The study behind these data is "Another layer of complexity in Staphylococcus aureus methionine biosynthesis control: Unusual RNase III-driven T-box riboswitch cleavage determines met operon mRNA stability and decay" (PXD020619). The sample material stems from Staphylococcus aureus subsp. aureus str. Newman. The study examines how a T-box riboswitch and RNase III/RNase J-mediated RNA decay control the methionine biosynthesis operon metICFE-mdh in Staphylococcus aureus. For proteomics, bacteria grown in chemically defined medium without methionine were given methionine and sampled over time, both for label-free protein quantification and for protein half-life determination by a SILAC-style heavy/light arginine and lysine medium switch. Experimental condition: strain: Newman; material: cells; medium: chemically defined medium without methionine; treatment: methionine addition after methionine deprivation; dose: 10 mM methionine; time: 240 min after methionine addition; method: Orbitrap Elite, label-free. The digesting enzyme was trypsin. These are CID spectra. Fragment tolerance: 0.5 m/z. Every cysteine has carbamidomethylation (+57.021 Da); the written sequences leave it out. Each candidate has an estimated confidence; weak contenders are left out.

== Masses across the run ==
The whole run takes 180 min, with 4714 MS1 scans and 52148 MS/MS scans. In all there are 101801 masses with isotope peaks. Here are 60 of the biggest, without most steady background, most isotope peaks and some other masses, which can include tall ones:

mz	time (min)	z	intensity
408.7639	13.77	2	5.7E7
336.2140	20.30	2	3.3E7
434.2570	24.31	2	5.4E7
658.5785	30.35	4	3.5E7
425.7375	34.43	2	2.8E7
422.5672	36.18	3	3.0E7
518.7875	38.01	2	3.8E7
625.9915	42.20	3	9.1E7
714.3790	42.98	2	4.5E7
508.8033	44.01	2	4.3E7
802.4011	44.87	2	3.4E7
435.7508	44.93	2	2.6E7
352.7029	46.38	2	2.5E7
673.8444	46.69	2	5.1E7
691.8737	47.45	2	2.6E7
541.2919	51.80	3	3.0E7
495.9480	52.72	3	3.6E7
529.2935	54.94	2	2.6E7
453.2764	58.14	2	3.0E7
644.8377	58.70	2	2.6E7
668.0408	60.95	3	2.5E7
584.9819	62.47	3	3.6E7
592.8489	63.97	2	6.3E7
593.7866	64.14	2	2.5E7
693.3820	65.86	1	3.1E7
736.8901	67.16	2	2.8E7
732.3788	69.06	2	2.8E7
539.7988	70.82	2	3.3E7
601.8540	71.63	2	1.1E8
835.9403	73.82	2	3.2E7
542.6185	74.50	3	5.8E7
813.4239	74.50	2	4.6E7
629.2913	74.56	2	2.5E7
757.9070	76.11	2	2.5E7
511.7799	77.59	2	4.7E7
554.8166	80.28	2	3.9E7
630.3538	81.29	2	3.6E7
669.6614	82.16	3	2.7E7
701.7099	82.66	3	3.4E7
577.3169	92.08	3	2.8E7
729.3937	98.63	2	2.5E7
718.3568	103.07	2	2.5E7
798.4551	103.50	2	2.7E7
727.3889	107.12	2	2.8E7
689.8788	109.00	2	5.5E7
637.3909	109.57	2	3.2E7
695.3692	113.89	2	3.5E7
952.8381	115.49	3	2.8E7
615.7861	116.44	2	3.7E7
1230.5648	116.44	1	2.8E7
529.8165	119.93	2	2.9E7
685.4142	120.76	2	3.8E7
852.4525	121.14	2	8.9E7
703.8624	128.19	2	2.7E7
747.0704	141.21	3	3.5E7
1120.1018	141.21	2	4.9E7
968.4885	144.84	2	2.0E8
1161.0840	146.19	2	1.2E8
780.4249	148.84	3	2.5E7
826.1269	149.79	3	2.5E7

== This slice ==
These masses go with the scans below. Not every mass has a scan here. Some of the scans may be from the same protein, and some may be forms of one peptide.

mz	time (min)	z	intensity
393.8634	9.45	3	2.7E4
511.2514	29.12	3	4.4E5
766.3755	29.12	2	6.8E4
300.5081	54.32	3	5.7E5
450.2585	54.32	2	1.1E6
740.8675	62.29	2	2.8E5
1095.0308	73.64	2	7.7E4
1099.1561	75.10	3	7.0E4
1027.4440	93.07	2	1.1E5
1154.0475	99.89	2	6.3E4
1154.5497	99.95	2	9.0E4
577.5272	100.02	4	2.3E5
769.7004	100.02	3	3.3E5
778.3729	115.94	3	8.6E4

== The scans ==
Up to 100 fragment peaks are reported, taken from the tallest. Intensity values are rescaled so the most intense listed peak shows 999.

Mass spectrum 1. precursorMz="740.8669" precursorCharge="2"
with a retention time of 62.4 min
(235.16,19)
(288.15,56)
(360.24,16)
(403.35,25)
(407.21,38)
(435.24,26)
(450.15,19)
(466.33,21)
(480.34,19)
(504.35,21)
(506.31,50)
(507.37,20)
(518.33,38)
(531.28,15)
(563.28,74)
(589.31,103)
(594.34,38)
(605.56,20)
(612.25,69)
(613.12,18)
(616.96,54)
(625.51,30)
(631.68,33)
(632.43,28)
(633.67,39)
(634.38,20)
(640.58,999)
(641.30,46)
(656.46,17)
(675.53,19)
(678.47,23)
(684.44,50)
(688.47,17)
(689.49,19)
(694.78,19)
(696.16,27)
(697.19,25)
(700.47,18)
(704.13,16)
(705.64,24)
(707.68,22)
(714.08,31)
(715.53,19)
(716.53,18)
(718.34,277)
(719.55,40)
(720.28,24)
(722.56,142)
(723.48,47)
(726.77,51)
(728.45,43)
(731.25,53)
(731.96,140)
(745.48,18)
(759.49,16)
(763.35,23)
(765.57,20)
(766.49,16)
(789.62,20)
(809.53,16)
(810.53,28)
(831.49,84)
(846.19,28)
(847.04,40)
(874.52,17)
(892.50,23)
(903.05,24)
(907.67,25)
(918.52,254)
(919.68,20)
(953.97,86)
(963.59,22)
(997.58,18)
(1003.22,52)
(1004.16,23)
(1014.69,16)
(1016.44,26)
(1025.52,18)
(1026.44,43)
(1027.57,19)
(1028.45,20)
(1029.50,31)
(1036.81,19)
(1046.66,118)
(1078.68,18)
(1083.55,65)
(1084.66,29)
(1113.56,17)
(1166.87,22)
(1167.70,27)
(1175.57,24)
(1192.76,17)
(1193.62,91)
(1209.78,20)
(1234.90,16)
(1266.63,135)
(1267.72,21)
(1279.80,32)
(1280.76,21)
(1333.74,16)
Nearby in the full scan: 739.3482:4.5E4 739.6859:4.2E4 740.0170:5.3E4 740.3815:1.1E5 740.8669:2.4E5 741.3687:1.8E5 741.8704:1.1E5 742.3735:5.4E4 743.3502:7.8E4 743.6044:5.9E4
Annotated peaks: y6 at 718.34 | y8 at 918.52 | p-H2O++ at 731.96 | y11 at 1266.63 | y9 at 1046.66 | y5 at 589.31 | b11 at 1193.62 | y7 at 831.49 | b5 at 563.28 | y2 at 288.15 | y12++ at 684.44 | y4 at 518.33 | a4 at 407.21 | y9-NH3 at 1029.50 | b6-H2O at 632.43 | b4 at 435.24 | y3 at 403.35 | b11-H2O at 1175.57 | b8 at 892.50 | b7 at 763.35 | b9 at 963.59 | y11 isotope at 1267.72 | y8 isotope at 919.68 | y9-H2O at 1028.45
Match: ITGYQSIEADDIR
Chance of being right: 0.99
From: Putative formate dehydrogenase SAV2309 (SAV2309, Q931G2) (or a close relative)

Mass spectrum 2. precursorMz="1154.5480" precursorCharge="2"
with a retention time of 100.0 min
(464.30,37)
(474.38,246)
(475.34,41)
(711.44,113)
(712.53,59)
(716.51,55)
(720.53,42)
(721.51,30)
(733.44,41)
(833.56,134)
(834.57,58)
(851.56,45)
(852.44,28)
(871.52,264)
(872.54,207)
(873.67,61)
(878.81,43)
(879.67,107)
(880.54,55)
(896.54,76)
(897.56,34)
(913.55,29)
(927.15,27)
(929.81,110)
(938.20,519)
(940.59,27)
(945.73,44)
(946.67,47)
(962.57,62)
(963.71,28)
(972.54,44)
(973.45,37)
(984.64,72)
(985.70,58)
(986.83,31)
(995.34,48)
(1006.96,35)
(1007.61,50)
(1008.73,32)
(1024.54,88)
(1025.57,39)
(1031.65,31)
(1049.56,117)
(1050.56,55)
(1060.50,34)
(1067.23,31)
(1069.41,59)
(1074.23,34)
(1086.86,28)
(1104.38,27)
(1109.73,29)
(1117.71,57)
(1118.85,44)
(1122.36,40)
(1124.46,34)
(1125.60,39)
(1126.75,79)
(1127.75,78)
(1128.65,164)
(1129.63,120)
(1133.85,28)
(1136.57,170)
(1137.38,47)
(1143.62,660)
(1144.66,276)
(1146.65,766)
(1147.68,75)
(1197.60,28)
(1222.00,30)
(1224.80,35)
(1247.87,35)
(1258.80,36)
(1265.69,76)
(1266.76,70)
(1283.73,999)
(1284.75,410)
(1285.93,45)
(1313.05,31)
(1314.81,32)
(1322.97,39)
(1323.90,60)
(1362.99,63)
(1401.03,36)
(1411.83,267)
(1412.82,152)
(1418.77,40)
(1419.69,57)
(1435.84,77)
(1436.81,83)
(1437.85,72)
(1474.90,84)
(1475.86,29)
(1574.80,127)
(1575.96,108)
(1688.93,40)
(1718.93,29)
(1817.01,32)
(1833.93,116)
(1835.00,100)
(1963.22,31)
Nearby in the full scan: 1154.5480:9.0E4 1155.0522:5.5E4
Annotated peaks: y11 at 1283.73 | y10 at 1146.65 | b9-H2O at 1143.62 | y15++ at 938.20 | y11 isotope at 1284.75 | y12 at 1411.83 | y4 at 474.38 | y10-H2O at 1128.65 | y12 isotope at 1412.82 | y7 at 833.56 | y13 at 1574.80 | y9 at 1049.56 | b15 at 1833.93 | y13 isotope at 1575.96 | b15 isotope at 1835.00 | b8 at 1024.54 | b12 at 1474.90 | y11-H2O at 1265.69 | b7 at 896.54 | y10 isotope at 1147.68 | y8 at 962.57 | y7 isotope at 834.57 | b6-NH3 at 716.51 | y9 isotope at 1050.56 | b8-NH3 at 1007.61 | y6 at 720.53 | b6 at 733.44 | y4 isotope at 475.34 | y14 at 1688.93 | b8 isotope at 1025.57 | b10 at 1258.80 | b7 isotope at 897.56 | b8-NH3 isotope at 1008.73 | b14 at 1718.93 | b12 isotope at 1475.86 | y8 isotope at 963.71
Match: LGFDWNYKHPSEIMDEVAR via the M+1 peak
Chance of being right: 0.99
From: Putative formate dehydrogenase SAV2309 (SAV2309, Q931G2) (or a close relative)

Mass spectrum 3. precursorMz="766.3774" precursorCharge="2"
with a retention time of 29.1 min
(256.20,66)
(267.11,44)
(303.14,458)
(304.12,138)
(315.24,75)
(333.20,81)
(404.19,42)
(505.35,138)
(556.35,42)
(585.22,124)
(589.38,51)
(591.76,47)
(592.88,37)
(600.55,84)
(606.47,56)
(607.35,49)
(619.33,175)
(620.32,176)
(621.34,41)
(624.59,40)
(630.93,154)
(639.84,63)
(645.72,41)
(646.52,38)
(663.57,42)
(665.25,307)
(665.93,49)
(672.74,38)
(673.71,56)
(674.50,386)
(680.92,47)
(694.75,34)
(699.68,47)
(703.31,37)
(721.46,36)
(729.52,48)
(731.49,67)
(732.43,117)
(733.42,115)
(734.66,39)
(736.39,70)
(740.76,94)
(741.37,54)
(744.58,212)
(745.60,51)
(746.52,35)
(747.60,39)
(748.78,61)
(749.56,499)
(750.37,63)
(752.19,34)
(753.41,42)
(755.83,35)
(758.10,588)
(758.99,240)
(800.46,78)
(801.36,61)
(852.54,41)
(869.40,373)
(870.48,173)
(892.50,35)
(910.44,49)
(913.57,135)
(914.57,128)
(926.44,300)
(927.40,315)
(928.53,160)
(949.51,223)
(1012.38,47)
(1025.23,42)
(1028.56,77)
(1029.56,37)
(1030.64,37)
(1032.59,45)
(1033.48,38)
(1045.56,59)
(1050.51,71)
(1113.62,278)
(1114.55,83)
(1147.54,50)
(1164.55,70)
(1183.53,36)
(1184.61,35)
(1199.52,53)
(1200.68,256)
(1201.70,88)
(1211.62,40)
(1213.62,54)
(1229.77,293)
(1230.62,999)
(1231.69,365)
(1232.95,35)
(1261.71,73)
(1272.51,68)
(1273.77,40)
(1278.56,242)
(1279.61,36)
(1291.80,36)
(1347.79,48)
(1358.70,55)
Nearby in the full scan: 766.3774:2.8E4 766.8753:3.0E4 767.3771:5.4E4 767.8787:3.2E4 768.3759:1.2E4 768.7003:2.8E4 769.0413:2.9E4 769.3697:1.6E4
Annotated peaks: y2 at 303.14 | y7 at 869.40 | y8 at 926.44 | b11 at 1229.77 | y5 at 619.33 | y7 isotope at 870.48 | y4 at 505.35 | b8 at 913.57 | y6 at 732.43 | y10++ at 600.55 | b3 at 333.20 | b7 at 800.46 | b3-H2O at 315.24 | b5 at 606.47 | y10 at 1199.52 | b5-NH3 at 589.38 | b6 at 663.57 | b11-H2O at 1211.62
Match: GKFSWGHINSDQR
Chance of being right: 0.99
From: Putative formate dehydrogenase SAV2309 (SAV2309, Q931G2) (or a close relative)

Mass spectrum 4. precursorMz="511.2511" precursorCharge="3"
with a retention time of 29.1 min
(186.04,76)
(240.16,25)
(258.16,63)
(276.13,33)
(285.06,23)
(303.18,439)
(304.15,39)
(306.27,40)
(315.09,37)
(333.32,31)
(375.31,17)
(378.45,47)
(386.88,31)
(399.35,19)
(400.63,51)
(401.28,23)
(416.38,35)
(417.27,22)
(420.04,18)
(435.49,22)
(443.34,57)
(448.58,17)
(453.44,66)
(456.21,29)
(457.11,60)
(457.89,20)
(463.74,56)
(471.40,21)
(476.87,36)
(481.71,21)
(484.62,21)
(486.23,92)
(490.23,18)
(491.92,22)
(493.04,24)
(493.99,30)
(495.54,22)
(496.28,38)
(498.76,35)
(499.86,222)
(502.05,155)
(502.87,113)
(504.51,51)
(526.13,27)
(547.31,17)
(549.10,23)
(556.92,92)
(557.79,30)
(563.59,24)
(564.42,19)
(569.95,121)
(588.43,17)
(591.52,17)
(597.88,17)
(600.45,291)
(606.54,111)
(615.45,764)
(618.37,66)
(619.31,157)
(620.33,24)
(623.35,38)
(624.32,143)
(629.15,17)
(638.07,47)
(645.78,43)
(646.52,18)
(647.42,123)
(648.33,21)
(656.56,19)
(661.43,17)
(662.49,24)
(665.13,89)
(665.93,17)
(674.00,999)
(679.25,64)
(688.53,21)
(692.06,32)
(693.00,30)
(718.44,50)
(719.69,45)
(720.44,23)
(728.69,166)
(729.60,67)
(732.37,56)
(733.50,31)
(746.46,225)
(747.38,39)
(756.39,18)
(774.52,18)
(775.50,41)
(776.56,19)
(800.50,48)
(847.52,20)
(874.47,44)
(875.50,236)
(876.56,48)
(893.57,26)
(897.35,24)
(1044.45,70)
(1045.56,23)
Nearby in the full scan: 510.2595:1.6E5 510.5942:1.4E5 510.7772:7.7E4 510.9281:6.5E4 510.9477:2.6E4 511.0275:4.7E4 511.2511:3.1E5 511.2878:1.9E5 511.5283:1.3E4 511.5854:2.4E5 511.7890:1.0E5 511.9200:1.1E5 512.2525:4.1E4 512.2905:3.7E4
The same neutral mass as scan 3, in a different charge state and at about the same time. The peaks in common include that scan's b3, b7, y2, y5, y6 and y10++.
Annotated peaks: y11++ at 674.00 | b11++ at 615.45 | y2 at 303.18 | y10++ at 600.45 | y5 at 619.31 | b11-H2O++ or b5 at 606.54 | y9++ at 556.92 | y11-H2O++ or y11-NH3++ at 665.13 | b2 at 186.04 | y6 at 732.37 | b7 at 800.50 | b3 at 333.32 | y6 isotope at 733.50 | y5 isotope at 620.33
Match: GKFSWGHINSDQR
Chance of being right: 0.99
From: Putative formate dehydrogenase SAV2309 (SAV2309, Q931G2) (or a close relative)

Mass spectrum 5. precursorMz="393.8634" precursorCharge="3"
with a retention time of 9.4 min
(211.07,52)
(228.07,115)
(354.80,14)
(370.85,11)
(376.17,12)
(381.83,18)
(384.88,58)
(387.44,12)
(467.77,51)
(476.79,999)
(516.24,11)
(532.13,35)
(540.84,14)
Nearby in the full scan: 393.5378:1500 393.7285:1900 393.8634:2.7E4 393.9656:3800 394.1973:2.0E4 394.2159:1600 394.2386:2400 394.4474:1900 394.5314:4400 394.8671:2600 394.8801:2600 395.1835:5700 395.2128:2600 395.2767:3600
Annotated peaks: y9++ at 476.79 | b2 at 228.07 | y7++ at 384.88 | b2-NH3 at 211.07 | y9-H2O++ at 467.77 | y5 at 516.24
Match: VQPSHDSPANK
Chance of being right: 0.99
From: Putative formate dehydrogenase SAV2309 (SAV2309, Q931G2) (or a close relative)

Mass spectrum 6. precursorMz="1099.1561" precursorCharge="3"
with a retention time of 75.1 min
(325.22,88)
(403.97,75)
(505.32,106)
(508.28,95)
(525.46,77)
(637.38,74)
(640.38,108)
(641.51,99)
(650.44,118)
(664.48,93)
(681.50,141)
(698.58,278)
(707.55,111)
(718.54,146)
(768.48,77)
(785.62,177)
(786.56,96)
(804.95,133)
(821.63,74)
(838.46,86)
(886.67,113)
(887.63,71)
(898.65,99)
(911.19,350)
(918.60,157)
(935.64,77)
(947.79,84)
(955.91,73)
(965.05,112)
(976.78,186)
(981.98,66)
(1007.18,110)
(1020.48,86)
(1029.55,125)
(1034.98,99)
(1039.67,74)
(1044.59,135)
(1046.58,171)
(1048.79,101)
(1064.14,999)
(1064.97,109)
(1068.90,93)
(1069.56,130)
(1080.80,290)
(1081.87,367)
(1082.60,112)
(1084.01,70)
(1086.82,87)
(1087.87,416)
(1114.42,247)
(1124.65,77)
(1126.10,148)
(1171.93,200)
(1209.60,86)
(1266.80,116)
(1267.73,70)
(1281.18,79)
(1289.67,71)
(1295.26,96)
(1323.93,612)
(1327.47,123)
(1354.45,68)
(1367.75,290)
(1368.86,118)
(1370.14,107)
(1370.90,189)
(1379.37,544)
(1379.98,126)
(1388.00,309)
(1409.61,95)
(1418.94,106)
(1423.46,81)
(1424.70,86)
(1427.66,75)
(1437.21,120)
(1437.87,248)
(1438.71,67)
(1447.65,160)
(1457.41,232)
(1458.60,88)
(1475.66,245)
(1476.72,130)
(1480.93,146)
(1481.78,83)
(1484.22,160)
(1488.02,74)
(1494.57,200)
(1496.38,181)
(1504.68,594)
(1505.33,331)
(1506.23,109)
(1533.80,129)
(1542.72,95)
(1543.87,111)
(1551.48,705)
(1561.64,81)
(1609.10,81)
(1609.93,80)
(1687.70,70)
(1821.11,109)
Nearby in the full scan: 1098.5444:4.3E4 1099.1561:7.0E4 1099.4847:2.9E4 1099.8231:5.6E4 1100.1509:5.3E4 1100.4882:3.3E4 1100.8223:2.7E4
Relative to scan 1, the neutral mass is about 1814.73 Da heavier. Shared peaks include scan 1's y6, y8, y9 and y11.
Annotated peaks: y28++ at 1551.48 | y24++ at 1323.93 | b28++ at 1504.68 | y16++ at 911.19 | y25++ at 1388.00 | y12 at 1367.75 | y20++ at 1114.42 | b14 at 1475.66 | y21++ at 1171.93 | y27++ at 1494.57 | y17++ at 976.78 | y9 at 1046.58 | y8 at 918.60 | y13 at 1480.93 | y6 at 718.54 | b10 at 1069.56 | b14 isotope at 1476.72 | y9-NH3 at 1029.55 | b13-NH3 at 1327.47 | y26++ at 1437.21 | y12 isotope at 1368.86 | b6 at 650.44 | y11 at 1266.80 | b18++ at 965.05 | b7 at 707.55 | y16 at 1821.11 | b5-NH3 at 505.32 | y19++ at 1048.79 | y23++ at 1295.26 | y10 at 1209.60 | y18++ at 1020.48 | y13 isotope at 1481.78 | y14 at 1609.10 | b29++ at 1561.64 | y14 isotope at 1609.93 | y19-H2O++ at 1039.67 | b18-H2O++ at 955.91 | b24++ at 1289.67 | y11 isotope at 1267.73 | b16 at 1687.70 | b25++ at 1354.45
Match: GHNNVQGCSDMGSMPDKITGYQSIEADDIR
Chance of being right: 0.99
From: Putative formate dehydrogenase SAV2309 (SAV2309, Q931G2) (or a close relative)

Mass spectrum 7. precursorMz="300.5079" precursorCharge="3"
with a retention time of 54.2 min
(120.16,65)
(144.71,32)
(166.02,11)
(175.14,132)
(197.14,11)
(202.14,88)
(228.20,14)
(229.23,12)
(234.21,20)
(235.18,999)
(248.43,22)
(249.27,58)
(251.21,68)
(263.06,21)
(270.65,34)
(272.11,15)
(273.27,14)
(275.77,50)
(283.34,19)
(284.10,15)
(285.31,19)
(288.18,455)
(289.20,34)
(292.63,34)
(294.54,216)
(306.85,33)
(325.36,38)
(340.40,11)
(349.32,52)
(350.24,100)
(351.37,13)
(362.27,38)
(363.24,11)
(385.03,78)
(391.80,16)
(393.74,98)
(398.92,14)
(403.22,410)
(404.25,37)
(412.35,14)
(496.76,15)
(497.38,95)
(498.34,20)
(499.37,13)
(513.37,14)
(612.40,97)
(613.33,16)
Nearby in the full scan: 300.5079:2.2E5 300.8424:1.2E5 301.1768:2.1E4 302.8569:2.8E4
Annotated peaks: y2 at 288.18 | y3 at 403.22 | p-H2O+++ at 294.54 | y1 at 175.14 | b3 at 350.24 | y6++ at 393.74 | b5 at 612.40 | b4 at 497.38 | y3++ at 202.14 | b2 at 251.21 | imm. F at 120.16 | b4++ at 249.27 | y4++ at 275.77 | y5++ at 325.36 | y3 isotope at 404.25 | b5++ at 306.85 | y2++ at 144.71 | b4 isotope at 498.34 | b5 isotope at 613.33 | b3 isotope at 351.37
Match: IHVFDIR
Chance of being right: 0.99
From: Putative formate dehydrogenase SAV2309 (SAV2309, Q931G2) (or a close relative)

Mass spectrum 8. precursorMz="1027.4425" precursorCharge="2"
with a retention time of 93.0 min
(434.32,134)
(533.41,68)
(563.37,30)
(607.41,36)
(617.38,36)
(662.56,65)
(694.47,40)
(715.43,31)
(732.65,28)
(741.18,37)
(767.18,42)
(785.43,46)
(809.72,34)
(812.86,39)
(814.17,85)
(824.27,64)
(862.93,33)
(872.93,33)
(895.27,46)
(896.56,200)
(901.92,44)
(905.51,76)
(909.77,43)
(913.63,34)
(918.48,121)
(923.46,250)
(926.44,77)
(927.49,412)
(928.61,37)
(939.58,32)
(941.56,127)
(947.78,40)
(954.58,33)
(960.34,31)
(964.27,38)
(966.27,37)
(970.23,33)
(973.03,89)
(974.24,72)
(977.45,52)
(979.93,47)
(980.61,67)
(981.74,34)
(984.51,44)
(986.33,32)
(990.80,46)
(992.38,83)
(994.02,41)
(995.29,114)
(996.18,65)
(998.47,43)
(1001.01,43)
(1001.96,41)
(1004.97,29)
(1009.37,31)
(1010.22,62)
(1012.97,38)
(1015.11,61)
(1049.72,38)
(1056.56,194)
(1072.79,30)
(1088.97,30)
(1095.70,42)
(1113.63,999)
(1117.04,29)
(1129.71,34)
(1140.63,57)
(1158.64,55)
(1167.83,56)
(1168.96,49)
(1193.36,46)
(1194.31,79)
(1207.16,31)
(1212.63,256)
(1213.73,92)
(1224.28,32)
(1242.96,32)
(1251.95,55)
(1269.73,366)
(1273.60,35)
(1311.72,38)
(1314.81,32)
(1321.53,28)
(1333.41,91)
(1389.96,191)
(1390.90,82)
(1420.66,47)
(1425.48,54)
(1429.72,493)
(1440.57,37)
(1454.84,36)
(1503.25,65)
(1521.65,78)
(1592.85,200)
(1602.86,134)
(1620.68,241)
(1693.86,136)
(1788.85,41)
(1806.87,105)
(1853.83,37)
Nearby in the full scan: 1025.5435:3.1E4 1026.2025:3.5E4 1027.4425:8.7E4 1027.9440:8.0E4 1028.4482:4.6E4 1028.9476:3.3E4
Annotated peaks: y9 at 1113.63 | y12 at 1429.72 | y15++ at 927.49 | y11 at 1269.73 | y10 at 1212.63 | b8-H2O at 923.46 | b14 at 1620.68 | y13 at 1592.85 | y7 at 896.56 | y8 at 1056.56 | y14 at 1693.86 | y3 at 434.32 | b14-H2O at 1602.86 | b8 at 941.56 | y15-H2O++ at 918.48 | b15 at 1806.87 | y10 isotope at 1213.73 | b13 at 1521.65 | y4 at 533.41 | y5 at 662.56 | b10-H2O at 1140.63 | b10 at 1158.64 | b6 at 785.43 | b9 at 998.47 | b15-H2O at 1788.85 | y15 at 1853.83 | b5-H2O at 607.41 | y12++ at 715.43
Match: TVCTYCGVGCSFEVWTK
Chance of being right: 0.99
From: Putative formate dehydrogenase SAV2309 (SAV2309, Q931G2) (or a close relative)

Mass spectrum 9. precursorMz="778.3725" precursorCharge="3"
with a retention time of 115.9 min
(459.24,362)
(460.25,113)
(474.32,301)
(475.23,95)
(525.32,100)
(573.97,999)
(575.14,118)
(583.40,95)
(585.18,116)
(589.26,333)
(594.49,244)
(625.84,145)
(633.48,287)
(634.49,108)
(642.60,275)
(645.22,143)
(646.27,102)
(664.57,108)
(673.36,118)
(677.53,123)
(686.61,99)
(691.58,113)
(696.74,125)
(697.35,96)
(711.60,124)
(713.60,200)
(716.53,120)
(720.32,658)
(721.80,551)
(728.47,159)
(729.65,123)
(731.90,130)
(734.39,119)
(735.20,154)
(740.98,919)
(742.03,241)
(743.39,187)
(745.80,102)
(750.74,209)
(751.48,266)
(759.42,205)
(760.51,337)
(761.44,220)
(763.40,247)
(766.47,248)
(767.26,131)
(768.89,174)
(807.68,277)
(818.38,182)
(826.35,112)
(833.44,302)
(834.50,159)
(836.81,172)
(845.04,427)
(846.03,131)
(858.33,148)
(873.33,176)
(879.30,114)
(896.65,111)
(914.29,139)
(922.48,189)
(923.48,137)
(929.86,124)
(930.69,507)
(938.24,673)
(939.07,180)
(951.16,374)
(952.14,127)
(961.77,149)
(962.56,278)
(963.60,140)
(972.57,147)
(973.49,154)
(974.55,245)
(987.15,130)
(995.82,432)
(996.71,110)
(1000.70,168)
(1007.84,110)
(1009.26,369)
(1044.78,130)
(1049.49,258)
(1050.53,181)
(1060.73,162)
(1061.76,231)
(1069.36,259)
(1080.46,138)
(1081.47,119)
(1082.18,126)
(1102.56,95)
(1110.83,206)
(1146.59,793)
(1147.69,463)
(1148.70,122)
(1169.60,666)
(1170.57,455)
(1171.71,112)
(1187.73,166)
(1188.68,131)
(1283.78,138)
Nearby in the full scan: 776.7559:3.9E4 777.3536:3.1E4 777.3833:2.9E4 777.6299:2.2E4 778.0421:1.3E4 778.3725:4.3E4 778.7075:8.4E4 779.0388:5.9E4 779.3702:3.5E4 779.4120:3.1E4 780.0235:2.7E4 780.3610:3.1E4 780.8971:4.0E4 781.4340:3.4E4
Annotated peaks: y10++ at 573.97 | y10 at 1146.59 | y15++ at 938.24 | y6 at 720.32 | b15++ at 930.69 | y10 isotope at 1147.69 | y16++ at 995.82 | y14++ at 845.04 | b4 at 459.24 | y5 at 589.26 | y7 at 833.44 | y4 at 474.32 | y8 at 962.56 | b13++ at 807.68 | y9 at 1049.49 | b9++ at 594.49 | b6 at 759.42 | b7 at 922.48 | y7 isotope at 834.50 | y8 isotope at 963.60 | b7 isotope at 923.48 | b17++ at 1044.78 | b4 isotope at 460.25 | y9++ at 525.32 | b11++ at 686.61 | y4 isotope at 475.23
Match: (+26)-LGFDWNYKHPSEIMDEVAR
Chance of being right: 0.80
Also possible: another sequence or form 0.20
From: Putative formate dehydrogenase SAV2309 (SAV2309, Q931G2) (or a close relative), if the peptide is right

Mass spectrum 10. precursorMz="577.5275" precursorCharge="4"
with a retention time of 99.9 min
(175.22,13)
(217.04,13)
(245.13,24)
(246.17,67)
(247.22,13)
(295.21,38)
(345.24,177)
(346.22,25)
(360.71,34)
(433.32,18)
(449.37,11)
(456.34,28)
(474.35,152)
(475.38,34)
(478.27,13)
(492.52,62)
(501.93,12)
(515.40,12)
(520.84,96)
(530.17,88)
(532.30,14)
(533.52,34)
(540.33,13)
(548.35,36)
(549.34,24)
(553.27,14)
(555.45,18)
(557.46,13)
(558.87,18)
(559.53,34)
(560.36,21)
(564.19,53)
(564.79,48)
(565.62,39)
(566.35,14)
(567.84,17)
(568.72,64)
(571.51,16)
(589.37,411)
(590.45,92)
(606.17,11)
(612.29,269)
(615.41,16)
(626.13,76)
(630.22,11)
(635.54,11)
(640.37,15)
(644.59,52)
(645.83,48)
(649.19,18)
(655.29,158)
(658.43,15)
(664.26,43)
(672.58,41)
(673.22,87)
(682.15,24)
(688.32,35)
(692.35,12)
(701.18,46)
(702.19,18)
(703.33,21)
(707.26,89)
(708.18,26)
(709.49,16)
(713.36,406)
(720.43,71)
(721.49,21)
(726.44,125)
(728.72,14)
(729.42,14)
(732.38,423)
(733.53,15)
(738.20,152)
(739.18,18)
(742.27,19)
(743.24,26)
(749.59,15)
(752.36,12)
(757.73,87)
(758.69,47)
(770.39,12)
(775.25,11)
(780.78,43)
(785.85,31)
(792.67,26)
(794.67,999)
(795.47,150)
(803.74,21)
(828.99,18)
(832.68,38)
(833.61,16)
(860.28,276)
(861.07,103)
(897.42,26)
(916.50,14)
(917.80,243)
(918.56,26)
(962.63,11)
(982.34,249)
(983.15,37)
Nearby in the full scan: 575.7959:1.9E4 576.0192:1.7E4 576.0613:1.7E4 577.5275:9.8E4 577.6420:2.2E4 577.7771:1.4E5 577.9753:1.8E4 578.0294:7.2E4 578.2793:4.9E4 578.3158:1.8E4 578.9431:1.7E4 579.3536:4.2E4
Annotated peaks: b13++ at 794.67 | y18+++ at 732.38 | y5 at 589.37 | y17+++ at 713.36 | b14++ at 860.28 | b15+++ at 612.29 | b16++ at 982.34 | b15++ at 917.80 | y3 at 345.24 | b16+++ at 655.29 | y4 at 474.35 | b12++ at 738.20 | y5 isotope at 590.45 | b13+++ at 530.17 | b11++ at 673.22 | y6 at 720.43 | y2 at 246.17 | y5++ at 295.21 | y4 isotope at 475.38 | y6++ at 360.71 | y4-H2O at 456.34 | y6-NH3 at 703.33 | y6 isotope at 721.49
Match: LGFDWNYKHPSEIMDEVAR
Chance of being right: 0.99
From: Putative formate dehydrogenase SAV2309 (SAV2309, Q931G2) (or a close relative)

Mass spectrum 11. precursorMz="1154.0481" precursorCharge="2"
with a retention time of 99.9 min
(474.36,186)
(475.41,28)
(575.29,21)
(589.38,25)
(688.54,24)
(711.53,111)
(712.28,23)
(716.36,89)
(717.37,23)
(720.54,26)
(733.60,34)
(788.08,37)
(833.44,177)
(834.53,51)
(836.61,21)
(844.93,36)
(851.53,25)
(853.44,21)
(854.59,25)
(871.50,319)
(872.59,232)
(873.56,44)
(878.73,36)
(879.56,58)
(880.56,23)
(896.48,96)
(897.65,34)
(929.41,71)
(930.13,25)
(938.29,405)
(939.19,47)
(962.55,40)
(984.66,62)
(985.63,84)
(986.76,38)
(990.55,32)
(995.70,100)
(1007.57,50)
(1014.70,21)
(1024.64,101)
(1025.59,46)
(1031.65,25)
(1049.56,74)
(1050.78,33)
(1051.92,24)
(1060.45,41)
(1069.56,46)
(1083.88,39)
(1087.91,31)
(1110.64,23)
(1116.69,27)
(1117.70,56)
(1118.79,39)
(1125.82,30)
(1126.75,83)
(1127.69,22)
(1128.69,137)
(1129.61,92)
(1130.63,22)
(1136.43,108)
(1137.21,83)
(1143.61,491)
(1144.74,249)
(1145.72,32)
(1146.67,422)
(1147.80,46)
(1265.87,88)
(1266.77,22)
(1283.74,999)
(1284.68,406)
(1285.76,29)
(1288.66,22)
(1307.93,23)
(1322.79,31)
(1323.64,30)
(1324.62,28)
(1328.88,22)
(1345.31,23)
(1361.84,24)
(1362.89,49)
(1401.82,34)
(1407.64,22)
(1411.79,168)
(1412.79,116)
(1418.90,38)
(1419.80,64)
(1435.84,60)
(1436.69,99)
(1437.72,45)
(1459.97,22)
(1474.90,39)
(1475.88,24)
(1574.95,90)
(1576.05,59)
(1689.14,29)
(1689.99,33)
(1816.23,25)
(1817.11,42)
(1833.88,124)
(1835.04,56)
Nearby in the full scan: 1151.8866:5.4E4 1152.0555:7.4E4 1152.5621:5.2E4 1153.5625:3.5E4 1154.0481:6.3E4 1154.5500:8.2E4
The same neutral mass as scan 10, in a different charge state and at about the same time. Shared peaks include that scan's y4, y5 and y6.
Annotated peaks: y11 at 1283.74 | b9-H2O at 1143.61 | y10 at 1146.67 | y11 isotope at 1284.68 | y15++ at 938.29 | b9-H2O isotope at 1144.74 | y4 at 474.36 | y7 at 833.44 | y12 at 1411.79 | y10-H2O at 1128.69 | b15 at 1833.88 | y12 isotope at 1412.79 | b8 at 1024.64 | y16++ at 995.70 | b7 at 896.48 | y13 at 1574.95 | b6-NH3 at 716.36 | y9 at 1049.56 | y13 isotope at 1576.05 | b7-NH3 at 879.56 | b15 isotope at 1835.04 | y7 isotope at 834.53 | b8-NH3 at 1007.57 | y10 isotope at 1147.80 | b8 isotope at 1025.59 | y8 at 962.55 | b12 at 1474.90 | b7 isotope at 897.65 | y4 isotope at 475.41 | y6 at 720.54 | y5 at 589.38 | b12 isotope at 1475.88 | b7-NH3 isotope at 880.56 | b6-NH3 isotope at 717.37
Match: LGFDWNYKHPSEIMDEVAR
Chance of being right: 0.99
From: Putative formate dehydrogenase SAV2309 (SAV2309, Q931G2) (or a close relative)

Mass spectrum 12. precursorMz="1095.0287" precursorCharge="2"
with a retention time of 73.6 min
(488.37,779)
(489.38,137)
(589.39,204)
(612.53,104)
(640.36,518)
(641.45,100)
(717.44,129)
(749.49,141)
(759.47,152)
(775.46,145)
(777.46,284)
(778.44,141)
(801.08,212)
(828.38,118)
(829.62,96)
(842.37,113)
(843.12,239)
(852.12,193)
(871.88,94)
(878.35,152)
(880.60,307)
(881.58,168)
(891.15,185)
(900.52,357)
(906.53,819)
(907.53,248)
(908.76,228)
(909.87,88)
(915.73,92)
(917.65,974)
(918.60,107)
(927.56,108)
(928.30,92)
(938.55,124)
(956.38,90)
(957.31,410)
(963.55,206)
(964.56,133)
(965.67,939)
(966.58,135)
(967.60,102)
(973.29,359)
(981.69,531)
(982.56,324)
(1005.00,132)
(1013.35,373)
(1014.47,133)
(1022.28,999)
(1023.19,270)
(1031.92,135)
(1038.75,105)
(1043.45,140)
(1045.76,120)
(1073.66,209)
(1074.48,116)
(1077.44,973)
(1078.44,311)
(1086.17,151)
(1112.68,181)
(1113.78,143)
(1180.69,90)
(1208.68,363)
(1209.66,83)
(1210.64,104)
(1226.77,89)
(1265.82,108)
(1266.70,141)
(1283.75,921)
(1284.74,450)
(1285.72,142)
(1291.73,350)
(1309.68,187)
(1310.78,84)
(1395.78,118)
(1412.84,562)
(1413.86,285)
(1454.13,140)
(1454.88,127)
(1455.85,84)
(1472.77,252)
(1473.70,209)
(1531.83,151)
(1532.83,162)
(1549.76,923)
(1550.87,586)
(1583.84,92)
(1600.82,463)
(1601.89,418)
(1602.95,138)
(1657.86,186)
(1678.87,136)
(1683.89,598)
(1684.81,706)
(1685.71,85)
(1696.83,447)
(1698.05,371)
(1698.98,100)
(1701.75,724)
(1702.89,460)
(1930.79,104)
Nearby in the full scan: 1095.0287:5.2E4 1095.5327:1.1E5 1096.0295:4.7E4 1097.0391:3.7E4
Annotated peaks: b17++ at 1022.28 | y15++ at 917.65 | b9 at 1077.44 | b16++ at 965.67 | y13 at 1549.76 | y11 at 1283.75 | b7 at 906.53 | y4 at 488.37 | b14 at 1701.75 | b14-H2O at 1683.89 | y13 isotope at 1550.87 | y12 at 1412.84 | y8 at 981.69 | b5 at 640.36 | b13 at 1600.82 | b14 isotope at 1702.89 | y11 isotope at 1284.74 | y14 at 1696.83 | b13 isotope at 1601.89 | b10 at 1208.68 | b11-H2O at 1291.73 | y8 isotope at 982.56 | b9 isotope at 1078.44 | y7 at 880.60 | y12 isotope at 1413.86 | b6 at 777.46 | b12 at 1472.77 | b7 isotope at 907.53 | b12 isotope at 1473.70 | b8 at 963.55 | y5 at 589.39 | b11 at 1309.68 | y9 at 1112.68 | y7 isotope at 881.58 | y13-NH3 at 1532.83 | b6-H2O at 759.47 | y13-H2O at 1531.83 | p-H2O++ at 1086.17 | y13++ at 775.46 | y9 isotope at 1113.78 | a6 at 749.49 | b6 isotope at 778.44 | y11-NH3 at 1266.70 | y4 isotope at 489.38 | y14-H2O at 1678.87 | b8 isotope at 964.56 | y6 at 717.44 | y12-NH3 at 1395.78 | y17++ at 1038.75 | a5 at 612.53 | b5 isotope at 641.45 | b13-NH3 at 1583.84 | y10 at 1226.77 | b11 isotope at 1310.78 | b10 isotope at 1209.66
Match: LLEHFHEGNMTYQTPMIK
Chance of being right: 0.50
Also possible: LLEHFHEGNMTYQTPMLK 0.50
From: Putative formate dehydrogenase SAV2309 (SAV2309, Q931G2) (or a close relative)

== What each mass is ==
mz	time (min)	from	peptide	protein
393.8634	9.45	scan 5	VQPSHDSPANK	SAV2309 (or a close relative)
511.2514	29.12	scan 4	GKFSWGHINSDQR	SAV2309 (or a close relative)
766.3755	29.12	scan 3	GKFSWGHINSDQR	SAV2309 (or a close relative)
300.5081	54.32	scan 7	IHVFDIR	SAV2309 (or a close relative)
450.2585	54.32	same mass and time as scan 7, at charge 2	IHVFDIR	SAV2309 (or a close relative)
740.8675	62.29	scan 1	ITGYQSIEADDIR	SAV2309 (or a close relative)
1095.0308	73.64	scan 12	LLEHFHEGNMTYQTPMIK (I or L uncertain)	SAV2309 (or a close relative)
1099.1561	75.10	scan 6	GHNNVQGCSDMGSMPDKITGYQSIEADDIR	SAV2309 (or a close relative)
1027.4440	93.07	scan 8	TVCTYCGVGCSFEVWTK	SAV2309 (or a close relative)
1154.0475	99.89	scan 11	LGFDWNYKHPSEIMDEVAR	SAV2309 (or a close relative)
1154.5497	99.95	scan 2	LGFDWNYKHPSEIMDEVAR via the M+1 peak	SAV2309 (or a close relative)
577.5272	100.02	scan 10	LGFDWNYKHPSEIMDEVAR	SAV2309 (or a close relative)
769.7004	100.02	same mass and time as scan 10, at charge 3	LGFDWNYKHPSEIMDEVAR	SAV2309 (or a close relative)
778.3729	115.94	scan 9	(+26)-LGFDWNYKHPSEIMDEVAR (uncertain)	SAV2309 (or a close relative), if the peptide is right

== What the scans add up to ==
- Scans 1, 2, 3, 4, 5, 6, 7, 8, 10, 11 and 12: 8 peptides of Putative formate dehydrogenase SAV2309 (SAV2309, Q931G2). These scans cover residues 262-278, 285-295, 302-314, 449-455, 585-614, 739-757 and 828-845 of its 984 residues. Each could also come from a close relative. Scan 9 may belong here too.